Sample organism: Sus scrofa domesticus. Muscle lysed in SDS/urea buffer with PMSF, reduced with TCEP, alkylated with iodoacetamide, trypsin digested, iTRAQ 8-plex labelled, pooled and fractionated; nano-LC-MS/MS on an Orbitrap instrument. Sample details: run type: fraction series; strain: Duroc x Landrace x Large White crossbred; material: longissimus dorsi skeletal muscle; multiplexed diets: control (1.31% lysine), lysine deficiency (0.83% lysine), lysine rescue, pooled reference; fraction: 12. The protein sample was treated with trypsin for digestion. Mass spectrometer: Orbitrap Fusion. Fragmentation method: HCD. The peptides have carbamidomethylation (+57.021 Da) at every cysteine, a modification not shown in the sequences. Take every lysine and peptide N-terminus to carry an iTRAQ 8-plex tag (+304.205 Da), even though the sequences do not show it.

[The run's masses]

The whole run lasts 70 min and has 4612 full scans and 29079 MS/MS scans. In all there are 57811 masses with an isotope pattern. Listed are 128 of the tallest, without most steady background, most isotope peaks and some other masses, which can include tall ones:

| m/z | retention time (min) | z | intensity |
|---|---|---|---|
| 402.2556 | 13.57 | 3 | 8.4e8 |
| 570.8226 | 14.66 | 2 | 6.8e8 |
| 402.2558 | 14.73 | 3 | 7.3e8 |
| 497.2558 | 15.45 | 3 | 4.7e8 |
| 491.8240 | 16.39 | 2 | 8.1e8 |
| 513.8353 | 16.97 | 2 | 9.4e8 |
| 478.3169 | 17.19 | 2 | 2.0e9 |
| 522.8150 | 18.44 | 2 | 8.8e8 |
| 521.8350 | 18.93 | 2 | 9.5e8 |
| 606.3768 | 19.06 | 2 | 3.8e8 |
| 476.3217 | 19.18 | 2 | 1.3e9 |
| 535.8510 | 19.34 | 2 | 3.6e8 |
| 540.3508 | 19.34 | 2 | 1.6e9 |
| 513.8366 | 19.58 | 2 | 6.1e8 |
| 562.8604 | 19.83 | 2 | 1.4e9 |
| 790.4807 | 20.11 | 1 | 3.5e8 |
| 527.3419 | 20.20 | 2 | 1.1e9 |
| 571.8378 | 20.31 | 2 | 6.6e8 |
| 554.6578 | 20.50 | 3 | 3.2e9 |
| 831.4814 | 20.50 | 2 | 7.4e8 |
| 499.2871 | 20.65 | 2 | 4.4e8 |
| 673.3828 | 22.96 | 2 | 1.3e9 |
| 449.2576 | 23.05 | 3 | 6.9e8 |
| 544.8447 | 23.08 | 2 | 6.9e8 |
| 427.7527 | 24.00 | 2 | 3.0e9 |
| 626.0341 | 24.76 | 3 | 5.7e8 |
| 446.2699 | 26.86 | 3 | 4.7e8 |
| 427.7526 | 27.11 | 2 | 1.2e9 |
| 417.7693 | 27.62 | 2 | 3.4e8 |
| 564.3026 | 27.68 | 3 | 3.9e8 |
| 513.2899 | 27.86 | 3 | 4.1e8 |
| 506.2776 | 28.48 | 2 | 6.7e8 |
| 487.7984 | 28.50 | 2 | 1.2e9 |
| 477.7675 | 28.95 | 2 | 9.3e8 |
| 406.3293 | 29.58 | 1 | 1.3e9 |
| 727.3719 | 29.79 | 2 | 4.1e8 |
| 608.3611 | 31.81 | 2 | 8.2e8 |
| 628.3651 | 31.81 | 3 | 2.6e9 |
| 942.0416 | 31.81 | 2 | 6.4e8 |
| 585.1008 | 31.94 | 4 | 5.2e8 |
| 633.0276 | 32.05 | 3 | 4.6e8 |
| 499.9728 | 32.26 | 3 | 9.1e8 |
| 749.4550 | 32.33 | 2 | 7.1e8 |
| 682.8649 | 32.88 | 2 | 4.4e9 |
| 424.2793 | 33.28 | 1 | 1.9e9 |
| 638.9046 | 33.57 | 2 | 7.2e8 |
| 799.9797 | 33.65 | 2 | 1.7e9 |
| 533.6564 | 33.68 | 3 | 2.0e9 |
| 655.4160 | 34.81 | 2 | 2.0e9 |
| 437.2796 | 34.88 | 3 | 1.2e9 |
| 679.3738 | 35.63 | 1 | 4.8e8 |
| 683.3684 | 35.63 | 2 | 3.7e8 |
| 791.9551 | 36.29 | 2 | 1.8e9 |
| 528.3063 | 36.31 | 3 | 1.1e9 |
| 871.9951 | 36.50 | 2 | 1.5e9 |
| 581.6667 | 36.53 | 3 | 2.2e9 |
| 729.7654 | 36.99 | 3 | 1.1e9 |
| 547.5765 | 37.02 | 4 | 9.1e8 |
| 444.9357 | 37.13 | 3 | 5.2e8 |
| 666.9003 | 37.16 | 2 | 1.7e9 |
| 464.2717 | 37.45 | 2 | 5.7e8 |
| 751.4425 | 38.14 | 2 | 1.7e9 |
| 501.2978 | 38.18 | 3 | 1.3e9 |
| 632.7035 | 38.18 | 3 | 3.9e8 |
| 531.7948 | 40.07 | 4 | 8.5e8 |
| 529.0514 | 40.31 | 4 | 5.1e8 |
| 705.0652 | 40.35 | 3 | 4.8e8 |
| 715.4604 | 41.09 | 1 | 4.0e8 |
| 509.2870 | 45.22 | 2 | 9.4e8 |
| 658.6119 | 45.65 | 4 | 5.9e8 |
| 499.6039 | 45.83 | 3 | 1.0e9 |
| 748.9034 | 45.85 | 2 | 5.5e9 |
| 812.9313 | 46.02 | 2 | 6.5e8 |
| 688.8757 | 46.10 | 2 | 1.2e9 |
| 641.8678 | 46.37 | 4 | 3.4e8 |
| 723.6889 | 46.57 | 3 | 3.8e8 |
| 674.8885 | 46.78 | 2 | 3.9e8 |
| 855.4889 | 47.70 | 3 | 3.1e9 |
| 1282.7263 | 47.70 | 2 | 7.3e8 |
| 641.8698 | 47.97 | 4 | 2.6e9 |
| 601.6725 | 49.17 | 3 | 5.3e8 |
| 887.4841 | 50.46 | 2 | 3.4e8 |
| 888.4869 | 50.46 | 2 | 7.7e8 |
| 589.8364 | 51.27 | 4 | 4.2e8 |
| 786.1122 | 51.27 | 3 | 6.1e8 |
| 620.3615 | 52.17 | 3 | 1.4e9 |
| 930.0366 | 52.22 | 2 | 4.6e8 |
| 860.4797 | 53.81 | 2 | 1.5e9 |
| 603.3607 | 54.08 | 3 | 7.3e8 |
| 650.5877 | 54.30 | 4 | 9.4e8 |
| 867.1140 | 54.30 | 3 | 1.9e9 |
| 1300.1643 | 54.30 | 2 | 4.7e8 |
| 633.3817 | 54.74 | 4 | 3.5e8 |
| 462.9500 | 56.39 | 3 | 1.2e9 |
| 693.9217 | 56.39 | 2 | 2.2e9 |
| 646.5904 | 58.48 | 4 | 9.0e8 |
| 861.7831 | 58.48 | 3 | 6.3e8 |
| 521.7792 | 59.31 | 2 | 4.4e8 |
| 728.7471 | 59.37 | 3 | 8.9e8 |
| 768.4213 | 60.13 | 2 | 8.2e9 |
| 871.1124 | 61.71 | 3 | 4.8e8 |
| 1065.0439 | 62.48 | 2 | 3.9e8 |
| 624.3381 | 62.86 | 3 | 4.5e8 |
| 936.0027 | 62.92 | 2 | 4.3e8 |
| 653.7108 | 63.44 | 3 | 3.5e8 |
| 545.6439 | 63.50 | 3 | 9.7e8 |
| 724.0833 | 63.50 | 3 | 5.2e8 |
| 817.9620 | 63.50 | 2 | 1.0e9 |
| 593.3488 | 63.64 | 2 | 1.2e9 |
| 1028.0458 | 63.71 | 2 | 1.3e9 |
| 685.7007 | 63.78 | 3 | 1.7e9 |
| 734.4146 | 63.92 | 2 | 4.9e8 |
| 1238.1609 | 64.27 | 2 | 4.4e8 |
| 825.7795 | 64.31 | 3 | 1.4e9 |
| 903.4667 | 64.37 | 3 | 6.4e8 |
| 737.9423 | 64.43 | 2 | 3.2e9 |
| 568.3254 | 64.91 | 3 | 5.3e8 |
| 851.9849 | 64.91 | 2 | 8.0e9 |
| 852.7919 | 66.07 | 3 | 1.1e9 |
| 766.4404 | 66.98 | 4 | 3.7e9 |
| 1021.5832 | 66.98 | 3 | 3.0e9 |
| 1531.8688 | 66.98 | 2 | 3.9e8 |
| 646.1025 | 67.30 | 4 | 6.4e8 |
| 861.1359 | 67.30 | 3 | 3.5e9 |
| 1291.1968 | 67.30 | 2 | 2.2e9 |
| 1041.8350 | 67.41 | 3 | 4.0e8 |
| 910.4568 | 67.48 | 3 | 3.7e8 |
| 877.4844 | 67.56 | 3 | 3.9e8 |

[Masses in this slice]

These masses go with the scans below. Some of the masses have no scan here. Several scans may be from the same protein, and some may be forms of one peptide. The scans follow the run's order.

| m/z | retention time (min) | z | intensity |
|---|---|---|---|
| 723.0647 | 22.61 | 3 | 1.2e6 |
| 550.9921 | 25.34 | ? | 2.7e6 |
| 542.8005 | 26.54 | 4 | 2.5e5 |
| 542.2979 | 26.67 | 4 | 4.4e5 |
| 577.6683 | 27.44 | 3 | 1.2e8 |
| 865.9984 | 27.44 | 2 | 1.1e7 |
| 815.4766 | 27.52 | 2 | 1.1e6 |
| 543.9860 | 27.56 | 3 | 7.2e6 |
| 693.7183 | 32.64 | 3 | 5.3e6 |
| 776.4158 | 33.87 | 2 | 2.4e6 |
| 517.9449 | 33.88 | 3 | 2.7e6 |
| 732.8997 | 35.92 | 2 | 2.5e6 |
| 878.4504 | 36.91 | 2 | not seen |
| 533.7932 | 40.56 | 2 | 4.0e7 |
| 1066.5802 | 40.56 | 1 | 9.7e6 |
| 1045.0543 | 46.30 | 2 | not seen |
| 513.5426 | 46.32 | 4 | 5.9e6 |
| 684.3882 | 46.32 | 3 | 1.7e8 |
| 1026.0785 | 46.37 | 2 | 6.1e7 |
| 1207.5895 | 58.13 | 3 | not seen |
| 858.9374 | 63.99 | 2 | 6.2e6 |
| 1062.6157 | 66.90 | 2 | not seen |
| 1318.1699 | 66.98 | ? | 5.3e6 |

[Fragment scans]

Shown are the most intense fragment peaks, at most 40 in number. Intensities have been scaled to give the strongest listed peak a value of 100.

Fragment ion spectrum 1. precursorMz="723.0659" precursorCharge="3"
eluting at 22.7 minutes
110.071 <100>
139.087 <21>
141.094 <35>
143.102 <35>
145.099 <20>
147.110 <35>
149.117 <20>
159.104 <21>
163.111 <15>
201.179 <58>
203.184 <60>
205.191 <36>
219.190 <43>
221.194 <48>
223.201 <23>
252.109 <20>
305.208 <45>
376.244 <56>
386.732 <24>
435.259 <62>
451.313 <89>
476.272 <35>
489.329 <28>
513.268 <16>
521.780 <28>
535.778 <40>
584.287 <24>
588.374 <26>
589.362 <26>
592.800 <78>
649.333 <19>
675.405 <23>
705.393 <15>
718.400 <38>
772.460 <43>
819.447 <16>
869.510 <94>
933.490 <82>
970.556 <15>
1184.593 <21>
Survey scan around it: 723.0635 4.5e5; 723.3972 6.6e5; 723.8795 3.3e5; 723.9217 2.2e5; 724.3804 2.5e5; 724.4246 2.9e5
Candidate peptides:
* GNIETNHNLPPSHK selected as M+1: 0.99
Source protein: Isocitric dehydrogenase subunit gamma (A0A8D0V275)
Assignments: 110.071 (imm H), 252.109 (internal NH), 386.732 (y4++), 435.259 (y5++), 451.313 (y1), 476.272 (b2), 535.778 (b7++), 584.287 (b8-NH3++), 588.374 (y2), 589.362 (b3), 592.800 (b8++), 675.405 (y3), 718.400 (b4), 772.460 (y4), 819.447 (b5), 869.510 (y5), 933.490 (b6), 1184.593 (b8)

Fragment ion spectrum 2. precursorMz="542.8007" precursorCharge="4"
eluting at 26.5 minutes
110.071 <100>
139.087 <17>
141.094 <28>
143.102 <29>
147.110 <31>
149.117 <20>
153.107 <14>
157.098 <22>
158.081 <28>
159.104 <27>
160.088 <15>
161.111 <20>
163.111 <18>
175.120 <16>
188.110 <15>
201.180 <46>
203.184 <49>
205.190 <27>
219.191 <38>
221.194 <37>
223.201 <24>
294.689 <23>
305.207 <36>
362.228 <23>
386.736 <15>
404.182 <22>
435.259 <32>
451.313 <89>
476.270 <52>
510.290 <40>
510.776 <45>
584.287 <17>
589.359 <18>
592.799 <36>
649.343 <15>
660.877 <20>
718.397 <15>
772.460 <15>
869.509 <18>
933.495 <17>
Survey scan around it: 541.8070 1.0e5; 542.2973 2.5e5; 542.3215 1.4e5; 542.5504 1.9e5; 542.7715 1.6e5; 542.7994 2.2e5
Candidate peptides:
* GNIETNHNLPPSHK selected as M+2: 0.99
Source protein: Isocitric dehydrogenase subunit gamma (A0A8D0V275)
Assignments: 110.071 (imm H), 294.689 (y2++), 362.228 (b1), 386.736 (y4++), 435.259 (y5++), 451.313 (y1), 476.270 (b2), 584.287 (b8-NH3++), 589.359 (b3), 592.799 (b8++), 649.343 (b9++), 718.397 (b4), 772.460 (y4), 869.509 (y5), 933.495 (b6)

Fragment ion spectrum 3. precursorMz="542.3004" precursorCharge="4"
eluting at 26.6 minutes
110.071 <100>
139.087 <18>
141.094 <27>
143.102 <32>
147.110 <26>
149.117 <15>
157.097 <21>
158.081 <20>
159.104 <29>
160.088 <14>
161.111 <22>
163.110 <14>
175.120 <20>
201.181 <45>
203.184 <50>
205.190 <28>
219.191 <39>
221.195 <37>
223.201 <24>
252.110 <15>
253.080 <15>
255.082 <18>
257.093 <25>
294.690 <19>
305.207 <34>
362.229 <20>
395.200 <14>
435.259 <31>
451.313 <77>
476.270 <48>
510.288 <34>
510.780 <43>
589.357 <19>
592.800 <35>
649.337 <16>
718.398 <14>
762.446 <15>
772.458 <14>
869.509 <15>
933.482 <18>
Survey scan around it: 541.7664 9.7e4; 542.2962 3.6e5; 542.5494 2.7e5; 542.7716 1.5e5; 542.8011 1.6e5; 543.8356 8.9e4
Candidate peptides:
* GNIETNHNLPPSHK: 0.99
Source protein: Isocitric dehydrogenase subunit gamma (A0A8D0V275)
Assignments: 110.071 (imm H), 294.690 (y2++), 362.229 (b1), 435.259 (y5++), 451.313 (y1), 476.270 (b2), 589.357 (b3), 592.800 (b8++), 649.337 (b9++), 718.398 (b4), 772.458 (y4), 869.509 (y5), 933.482 (b6)

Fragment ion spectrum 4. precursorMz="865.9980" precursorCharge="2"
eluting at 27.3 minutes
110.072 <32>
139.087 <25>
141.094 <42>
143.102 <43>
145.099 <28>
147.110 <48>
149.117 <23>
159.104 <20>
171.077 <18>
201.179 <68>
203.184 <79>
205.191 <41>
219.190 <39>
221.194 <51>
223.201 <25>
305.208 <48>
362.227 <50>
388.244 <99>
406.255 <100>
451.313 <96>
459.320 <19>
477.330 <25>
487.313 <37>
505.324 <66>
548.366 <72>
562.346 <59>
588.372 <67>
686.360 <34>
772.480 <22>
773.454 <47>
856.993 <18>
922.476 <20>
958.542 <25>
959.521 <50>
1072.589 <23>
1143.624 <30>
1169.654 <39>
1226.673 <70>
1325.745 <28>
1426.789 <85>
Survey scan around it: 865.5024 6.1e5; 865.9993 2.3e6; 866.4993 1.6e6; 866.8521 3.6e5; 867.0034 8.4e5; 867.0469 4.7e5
Candidate peptides:
* TVGPLGEGGAHK: 0.99
Source protein: Filamin C (FLNC, A0A8D0QL10)
Assignments: 110.072 (imm H), 406.255 (b1), 451.313 (y1), 477.330 (a2), 487.313 (b2-H2O), 505.324 (b2), 562.346 (b3), 588.372 (y2), 772.480 (b5), 773.454 (y5), 856.993 (precursor-H2O++), 958.542 (b7), 959.521 (y7), 1072.589 (b9), 1143.624 (b10), 1169.654 (y9), 1226.673 (y10), 1325.745 (y11)

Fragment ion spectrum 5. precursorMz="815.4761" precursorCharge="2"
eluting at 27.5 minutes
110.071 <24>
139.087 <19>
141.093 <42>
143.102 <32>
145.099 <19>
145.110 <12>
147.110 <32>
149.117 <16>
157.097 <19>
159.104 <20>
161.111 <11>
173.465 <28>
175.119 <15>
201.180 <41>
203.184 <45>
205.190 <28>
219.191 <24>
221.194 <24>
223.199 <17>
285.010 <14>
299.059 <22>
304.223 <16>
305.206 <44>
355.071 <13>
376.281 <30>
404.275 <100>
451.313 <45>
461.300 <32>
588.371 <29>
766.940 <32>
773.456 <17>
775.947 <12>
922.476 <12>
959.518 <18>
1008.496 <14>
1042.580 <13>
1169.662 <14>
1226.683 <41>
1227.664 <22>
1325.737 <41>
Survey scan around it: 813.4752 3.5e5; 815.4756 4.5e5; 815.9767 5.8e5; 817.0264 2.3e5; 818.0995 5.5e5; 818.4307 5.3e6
Against scan 4, this peptide measures about 101.04 Da lighter. Recurring here: that scan's y1, y2, y5, y7, y9 and y10. Moved by the same mass: that scan's b2 to 404.275 (b1 here), b3 to 461.300 (b2 here), b10 to 1042.580 (b9 here).
Candidate peptides:
* VGPLGEGGAHK: 0.99
Source protein: Filamin C (FLNC, A0A8D0QL10)
Assignments: 110.071 (imm H), 376.281 (a1), 404.275 (b1), 451.313 (y1), 461.300 (b2), 588.371 (y2), 773.456 (y5), 959.518 (y7), 1042.580 (b9), 1169.662 (y9), 1226.683 (y10)

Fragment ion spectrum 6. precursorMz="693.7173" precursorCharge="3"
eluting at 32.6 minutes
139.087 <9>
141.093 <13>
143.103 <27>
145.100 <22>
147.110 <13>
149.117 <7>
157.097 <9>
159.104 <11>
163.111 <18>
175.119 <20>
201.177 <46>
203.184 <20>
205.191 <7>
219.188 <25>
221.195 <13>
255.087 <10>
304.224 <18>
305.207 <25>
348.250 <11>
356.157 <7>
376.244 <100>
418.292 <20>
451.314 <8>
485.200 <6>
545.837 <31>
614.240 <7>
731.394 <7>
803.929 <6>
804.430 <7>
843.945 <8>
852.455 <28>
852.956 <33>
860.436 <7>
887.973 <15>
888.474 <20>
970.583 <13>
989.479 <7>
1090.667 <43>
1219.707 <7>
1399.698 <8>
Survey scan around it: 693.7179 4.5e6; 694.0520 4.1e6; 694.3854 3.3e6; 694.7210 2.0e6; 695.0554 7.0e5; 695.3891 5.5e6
Candidate peptides:
* APSGNEEPCLLKR: 0.99
Source protein: Filamin C (FLNC, A0A8D0QL10)
Assignments: 175.119 (y1), 348.250 (a1), 356.157 (internal PSGN), 376.244 (b1), 485.200 (internal PSGNE), 545.837 (y6++), 614.240 (internal PSGNEE), 731.394 (b5), 803.929 (y11++), 804.430 (y11++ iso1), 843.945 (y12-NH3++), 852.455 (y12++), 852.956 (y12++ iso1), 860.436 (b6), 989.479 (b7), 1090.667 (y6), 1219.707 (y7)

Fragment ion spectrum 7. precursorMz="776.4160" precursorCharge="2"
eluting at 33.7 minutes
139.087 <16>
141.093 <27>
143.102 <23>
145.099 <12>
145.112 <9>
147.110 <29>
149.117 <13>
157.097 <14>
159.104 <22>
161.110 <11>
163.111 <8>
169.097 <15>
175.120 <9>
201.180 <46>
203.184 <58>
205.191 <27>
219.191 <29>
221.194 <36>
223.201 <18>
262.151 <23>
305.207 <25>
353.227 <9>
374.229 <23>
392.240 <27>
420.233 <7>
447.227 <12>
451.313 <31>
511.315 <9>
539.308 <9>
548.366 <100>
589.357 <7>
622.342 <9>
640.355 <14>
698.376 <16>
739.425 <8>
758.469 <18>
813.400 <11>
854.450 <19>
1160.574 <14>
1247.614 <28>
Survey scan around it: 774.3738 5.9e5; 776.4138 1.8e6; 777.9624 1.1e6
Candidate peptides:
* SFTVDCSK: 0.99
Source protein: Filamin C (FLNC, A0A8D0QL10)
Assignments: 305.207 (intact tag), 392.240 (b1), 451.313 (y1), 511.315 (a2), 539.308 (b2), 622.342 (b3-H2O), 640.355 (b3), 698.376 (y3), 739.425 (b4), 813.400 (y4), 854.450 (b5), 1160.574 (y7)

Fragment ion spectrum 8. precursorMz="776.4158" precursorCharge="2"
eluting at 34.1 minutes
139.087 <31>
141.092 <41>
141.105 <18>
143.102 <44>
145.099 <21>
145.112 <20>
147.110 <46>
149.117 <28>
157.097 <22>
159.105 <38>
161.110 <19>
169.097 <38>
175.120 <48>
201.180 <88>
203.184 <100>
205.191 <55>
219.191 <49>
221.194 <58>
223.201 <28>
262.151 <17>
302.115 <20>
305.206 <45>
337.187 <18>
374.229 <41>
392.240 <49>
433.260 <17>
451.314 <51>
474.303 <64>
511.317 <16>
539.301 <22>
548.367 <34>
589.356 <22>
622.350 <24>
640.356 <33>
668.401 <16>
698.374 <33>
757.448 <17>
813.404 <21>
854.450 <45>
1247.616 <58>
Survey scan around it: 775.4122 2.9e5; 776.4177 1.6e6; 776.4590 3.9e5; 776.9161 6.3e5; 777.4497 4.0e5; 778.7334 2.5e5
The same precursor as scan 7 and at about the same time. The peaks in common include scan 7's b1, b3, b5, y1, y3 and y4.
Candidate peptides:
* SFTVDCSK: 0.99
Source protein: Filamin C (FLNC, A0A8D0QL10)
Assignments: 392.240 (b1), 451.314 (y1), 511.317 (a2), 622.350 (b3-H2O), 640.356 (b3), 698.374 (y3), 813.404 (y4), 854.450 (b5)

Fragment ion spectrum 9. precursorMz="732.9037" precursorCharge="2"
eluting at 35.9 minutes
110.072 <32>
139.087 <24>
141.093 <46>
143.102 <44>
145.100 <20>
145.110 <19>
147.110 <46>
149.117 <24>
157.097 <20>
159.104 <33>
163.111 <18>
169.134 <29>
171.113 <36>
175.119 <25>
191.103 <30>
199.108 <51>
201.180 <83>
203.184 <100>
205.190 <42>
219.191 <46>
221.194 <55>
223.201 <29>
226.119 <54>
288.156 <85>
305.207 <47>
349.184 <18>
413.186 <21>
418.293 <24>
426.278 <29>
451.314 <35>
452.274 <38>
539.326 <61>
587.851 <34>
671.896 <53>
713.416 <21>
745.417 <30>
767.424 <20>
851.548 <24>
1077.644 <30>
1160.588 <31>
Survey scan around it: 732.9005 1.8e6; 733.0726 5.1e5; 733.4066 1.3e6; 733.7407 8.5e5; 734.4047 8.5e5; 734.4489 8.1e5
Candidate peptides:
* FTVDCSK: 0.45
Source protein: Filamin C (FLNC, A0A8D0QL10), if the peptide is right
Assignments: 451.314 (y1), 452.274 (b1), 767.424 (b4)

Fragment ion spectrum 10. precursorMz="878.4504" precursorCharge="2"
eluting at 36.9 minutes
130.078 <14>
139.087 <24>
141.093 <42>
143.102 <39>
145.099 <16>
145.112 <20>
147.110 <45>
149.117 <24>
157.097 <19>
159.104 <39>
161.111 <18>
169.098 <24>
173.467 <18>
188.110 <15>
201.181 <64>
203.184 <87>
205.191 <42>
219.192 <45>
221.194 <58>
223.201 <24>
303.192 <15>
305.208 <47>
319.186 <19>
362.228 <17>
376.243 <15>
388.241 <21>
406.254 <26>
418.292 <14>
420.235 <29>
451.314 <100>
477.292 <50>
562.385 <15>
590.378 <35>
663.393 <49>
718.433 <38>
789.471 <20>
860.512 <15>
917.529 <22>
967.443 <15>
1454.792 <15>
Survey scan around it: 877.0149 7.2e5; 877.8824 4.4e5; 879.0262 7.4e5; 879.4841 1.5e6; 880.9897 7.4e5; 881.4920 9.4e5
Candidate peptides: none found

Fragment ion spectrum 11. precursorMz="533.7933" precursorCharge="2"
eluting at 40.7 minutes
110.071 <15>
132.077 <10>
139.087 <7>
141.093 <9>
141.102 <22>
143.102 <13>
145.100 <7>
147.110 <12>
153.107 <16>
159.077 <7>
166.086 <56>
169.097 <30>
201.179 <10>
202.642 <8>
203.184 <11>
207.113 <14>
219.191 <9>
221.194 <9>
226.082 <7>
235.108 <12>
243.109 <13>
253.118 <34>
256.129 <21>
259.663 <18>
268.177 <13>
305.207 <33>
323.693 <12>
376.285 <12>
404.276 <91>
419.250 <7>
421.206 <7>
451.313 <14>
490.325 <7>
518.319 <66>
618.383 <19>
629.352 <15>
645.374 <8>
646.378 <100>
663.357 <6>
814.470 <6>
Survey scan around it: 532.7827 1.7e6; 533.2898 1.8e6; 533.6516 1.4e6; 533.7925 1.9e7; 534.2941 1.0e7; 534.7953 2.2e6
Candidate peptides:
* VNQPASF: 0.95
Source protein: Filamin C (FLNC, A0A8D0QL10)
Assignments: 141.102 (internal PA-CO), 159.077 (internal AS), 166.086 (y1), 169.097 (internal PA), 235.108 (y2-H2O), 243.109 (internal NQ), 253.118 (y2), 256.129 (internal PAS), 376.285 (a1), 404.276 (b1), 421.206 (y4), 490.325 (a2), 518.319 (b2), 618.383 (a3), 629.352 (b3-NH3), 646.378 (b3), 814.470 (b5)

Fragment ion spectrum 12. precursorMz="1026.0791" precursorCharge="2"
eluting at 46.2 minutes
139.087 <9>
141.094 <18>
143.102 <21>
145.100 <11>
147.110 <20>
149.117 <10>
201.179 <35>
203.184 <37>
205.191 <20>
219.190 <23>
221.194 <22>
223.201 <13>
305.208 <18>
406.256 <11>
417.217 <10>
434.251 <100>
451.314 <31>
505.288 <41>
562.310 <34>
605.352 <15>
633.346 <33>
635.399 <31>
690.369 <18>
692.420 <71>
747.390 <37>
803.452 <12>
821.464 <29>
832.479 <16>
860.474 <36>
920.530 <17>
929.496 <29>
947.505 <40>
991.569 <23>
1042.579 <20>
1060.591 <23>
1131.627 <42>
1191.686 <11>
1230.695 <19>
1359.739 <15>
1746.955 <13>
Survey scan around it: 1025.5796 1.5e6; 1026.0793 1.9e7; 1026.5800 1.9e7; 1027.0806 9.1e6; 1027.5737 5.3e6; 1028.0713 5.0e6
Candidate peptides:
* EAGAGGLSIAVEGPSK: 0.99
Source protein: Filamin C (FLNC, A0A8D0QL10)
Assignments: 406.256 (a1), 434.251 (b1), 451.314 (y1), 505.288 (b2), 562.310 (b3), 605.352 (a4), 633.346 (b4), 635.399 (y3), 690.369 (b5), 692.420 (y4), 747.390 (b6), 803.452 (y5-H2O), 821.464 (y5), 832.479 (a7), 860.474 (b7), 920.530 (y6), 929.496 (b8-H2O), 947.505 (b8), 991.569 (y7), 1042.579 (b9-H2O), 1060.591 (b9), 1131.627 (b10), 1191.686 (y9), 1230.695 (b11), 1359.739 (b12)

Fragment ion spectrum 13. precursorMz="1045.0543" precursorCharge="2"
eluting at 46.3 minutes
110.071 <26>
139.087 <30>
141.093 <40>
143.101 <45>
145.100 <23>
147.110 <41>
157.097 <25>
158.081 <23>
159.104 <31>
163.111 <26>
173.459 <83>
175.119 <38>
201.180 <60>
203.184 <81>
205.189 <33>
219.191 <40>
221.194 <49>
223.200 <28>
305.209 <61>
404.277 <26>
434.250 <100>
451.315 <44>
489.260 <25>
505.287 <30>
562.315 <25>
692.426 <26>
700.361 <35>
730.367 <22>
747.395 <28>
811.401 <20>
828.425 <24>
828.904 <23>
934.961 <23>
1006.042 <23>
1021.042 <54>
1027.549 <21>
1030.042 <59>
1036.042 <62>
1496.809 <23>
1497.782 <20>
Candidate peptides:
* EAGAGGLSIAVEGPSK with a potassium ion in place of a proton (+37.956 Da); the site is not settled: 0.40
Source protein: Filamin C (FLNC, A0A8D0QL10), if the peptide is right
Assignments: 305.209 (intact tag), 434.250 (b1), 451.315 (y1), 505.287 (b2), 562.315 (b3), 692.426 (y4), 700.361 (y11++), 747.395 (b6), 828.425 (y15++), 1036.042 (precursor-H2O++)

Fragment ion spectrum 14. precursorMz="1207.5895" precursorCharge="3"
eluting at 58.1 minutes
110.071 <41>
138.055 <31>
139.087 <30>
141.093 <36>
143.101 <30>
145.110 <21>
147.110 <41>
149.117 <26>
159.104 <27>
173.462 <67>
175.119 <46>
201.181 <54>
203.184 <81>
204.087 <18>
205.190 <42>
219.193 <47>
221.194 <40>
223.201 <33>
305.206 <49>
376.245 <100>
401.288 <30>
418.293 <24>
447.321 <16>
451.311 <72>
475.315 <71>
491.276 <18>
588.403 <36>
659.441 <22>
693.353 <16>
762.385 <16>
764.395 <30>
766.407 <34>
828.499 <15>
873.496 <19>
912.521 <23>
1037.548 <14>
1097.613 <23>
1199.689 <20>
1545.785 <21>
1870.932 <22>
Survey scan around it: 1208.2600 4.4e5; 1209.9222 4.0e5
Candidate peptides:
* AVLASM[Oxidation]DNENM[Oxidation]HTPDIGGQGTTSEAIQDIIR: 0.90
Source protein: Isocitric dehydrogenase subunit gamma (A0A8D0V275)
Assignments: 110.071 (imm H), 175.119 (y1), 376.245 (b1), 401.288 (y3), 447.321 (a2), 475.315 (b2), 588.403 (b3), 659.441 (b4), 764.395 (y15-H2O++), 828.499 (y7), 1545.785 (y15), 1870.932 (y18)

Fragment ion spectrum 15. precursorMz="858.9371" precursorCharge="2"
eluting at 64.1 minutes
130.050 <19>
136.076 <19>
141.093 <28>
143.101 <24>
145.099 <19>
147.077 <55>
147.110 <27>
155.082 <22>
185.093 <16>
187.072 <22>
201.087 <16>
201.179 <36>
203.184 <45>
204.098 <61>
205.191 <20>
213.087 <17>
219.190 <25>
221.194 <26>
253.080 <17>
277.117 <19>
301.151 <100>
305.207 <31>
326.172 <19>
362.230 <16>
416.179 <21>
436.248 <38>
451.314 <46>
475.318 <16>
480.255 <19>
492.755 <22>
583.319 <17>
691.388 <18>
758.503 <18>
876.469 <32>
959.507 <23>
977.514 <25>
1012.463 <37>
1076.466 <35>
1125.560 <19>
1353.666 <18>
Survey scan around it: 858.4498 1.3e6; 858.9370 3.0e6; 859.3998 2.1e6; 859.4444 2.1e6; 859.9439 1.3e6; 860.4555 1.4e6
Candidate peptides:
* GLSEGQTFQVAEF: 0.75
Source protein: Filamin C (FLNC, A0A8D0QL10), if the peptide is right
Assignments: 277.117 (y2-H2O), 362.230 (b1), 475.318 (b2), 691.388 (b4), 876.469 (b6), 959.507 (b7-H2O), 977.514 (b7)

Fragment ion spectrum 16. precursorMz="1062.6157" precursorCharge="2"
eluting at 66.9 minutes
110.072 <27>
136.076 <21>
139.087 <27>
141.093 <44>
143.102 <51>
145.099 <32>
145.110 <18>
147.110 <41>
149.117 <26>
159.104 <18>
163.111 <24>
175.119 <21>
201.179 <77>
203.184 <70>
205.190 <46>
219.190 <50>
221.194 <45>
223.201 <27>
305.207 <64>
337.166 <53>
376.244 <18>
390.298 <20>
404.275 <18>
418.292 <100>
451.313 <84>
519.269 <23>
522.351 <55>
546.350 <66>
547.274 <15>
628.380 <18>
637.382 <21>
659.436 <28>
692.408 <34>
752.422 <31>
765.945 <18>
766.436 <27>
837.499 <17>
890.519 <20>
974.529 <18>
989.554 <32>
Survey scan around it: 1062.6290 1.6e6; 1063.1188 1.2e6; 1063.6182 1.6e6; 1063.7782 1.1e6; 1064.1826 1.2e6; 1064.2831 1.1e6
Candidate peptides:
* IQIGEETVITVDAK: 0.99
Source protein: Filamin C (FLNC, A0A8D0QL10)
Assignments: 390.298 (a1), 418.292 (b1), 451.313 (y1), 522.351 (y2), 546.350 (b2), 637.382 (y3), 659.436 (b3), 837.499 (y5), 974.529 (b6)

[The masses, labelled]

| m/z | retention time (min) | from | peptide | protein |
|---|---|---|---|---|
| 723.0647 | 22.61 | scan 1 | GNIETNHNLPPSHK selected as M+1 | Isocitric dehydrogenase subunit gamma (A0A8D0V275) |
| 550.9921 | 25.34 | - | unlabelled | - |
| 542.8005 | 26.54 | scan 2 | GNIETNHNLPPSHK selected as M+2 | Isocitric dehydrogenase subunit gamma (A0A8D0V275) |
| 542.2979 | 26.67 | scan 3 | GNIETNHNLPPSHK | Isocitric dehydrogenase subunit gamma (A0A8D0V275) |
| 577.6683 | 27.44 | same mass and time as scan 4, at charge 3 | TVGPLGEGGAHK | FLNC |
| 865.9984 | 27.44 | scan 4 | TVGPLGEGGAHK | FLNC |
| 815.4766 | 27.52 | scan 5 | VGPLGEGGAHK | FLNC |
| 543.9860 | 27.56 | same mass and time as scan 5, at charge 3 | VGPLGEGGAHK | FLNC |
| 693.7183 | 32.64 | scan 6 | APSGNEEPCLLKR | FLNC |
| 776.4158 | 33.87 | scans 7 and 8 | SFTVDCSK | FLNC |
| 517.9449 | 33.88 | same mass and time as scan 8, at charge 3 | SFTVDCSK | FLNC |
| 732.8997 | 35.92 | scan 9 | FTVDCSK (only a guess) | FLNC, if the peptide is right |
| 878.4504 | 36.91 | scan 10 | unlabelled | - |
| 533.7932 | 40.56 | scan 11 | VNQPASF | FLNC |
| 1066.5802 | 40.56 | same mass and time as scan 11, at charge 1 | VNQPASF | FLNC |
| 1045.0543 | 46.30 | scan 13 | EAGAGGLSIAVEGPSK, carrying a potassium ion in place of a proton (+37.956 Da) at an undetermined site (only a guess) | FLNC, if the peptide is right |
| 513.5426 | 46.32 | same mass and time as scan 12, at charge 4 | EAGAGGLSIAVEGPSK | FLNC |
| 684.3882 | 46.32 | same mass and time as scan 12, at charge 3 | EAGAGGLSIAVEGPSK | FLNC |
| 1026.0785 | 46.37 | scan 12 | EAGAGGLSIAVEGPSK | FLNC |
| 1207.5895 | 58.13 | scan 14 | AVLASM[Oxidation]DNENM[Oxidation]HTPDIGGQGTTSEAIQDIIR | Isocitric dehydrogenase subunit gamma (A0A8D0V275) |
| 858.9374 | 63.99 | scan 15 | GLSEGQTFQVAEF (uncertain) | FLNC, if the peptide is right |
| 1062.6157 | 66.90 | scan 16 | IQIGEETVITVDAK | FLNC |
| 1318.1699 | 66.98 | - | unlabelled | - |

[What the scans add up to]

- Scans 1, 2, 3 and 14: 2 peptides of Isocitric dehydrogenase subunit gamma (A0A8D0V275). These scans cover residues 160-173 and 424-454 of its 466 residues.
- Scans 4, 5, 6, 7, 8, 11, 12 and 16: 7 peptides of Filamin C (FLNC, A0A8D0QL10). These scans cover residues 1680-1693, 1999-2011, 2321-2332, 2357-2372, 2439-2445 and 2671-2678 of its 2741 residues. Scans 9, 13 and 15 may belong here too.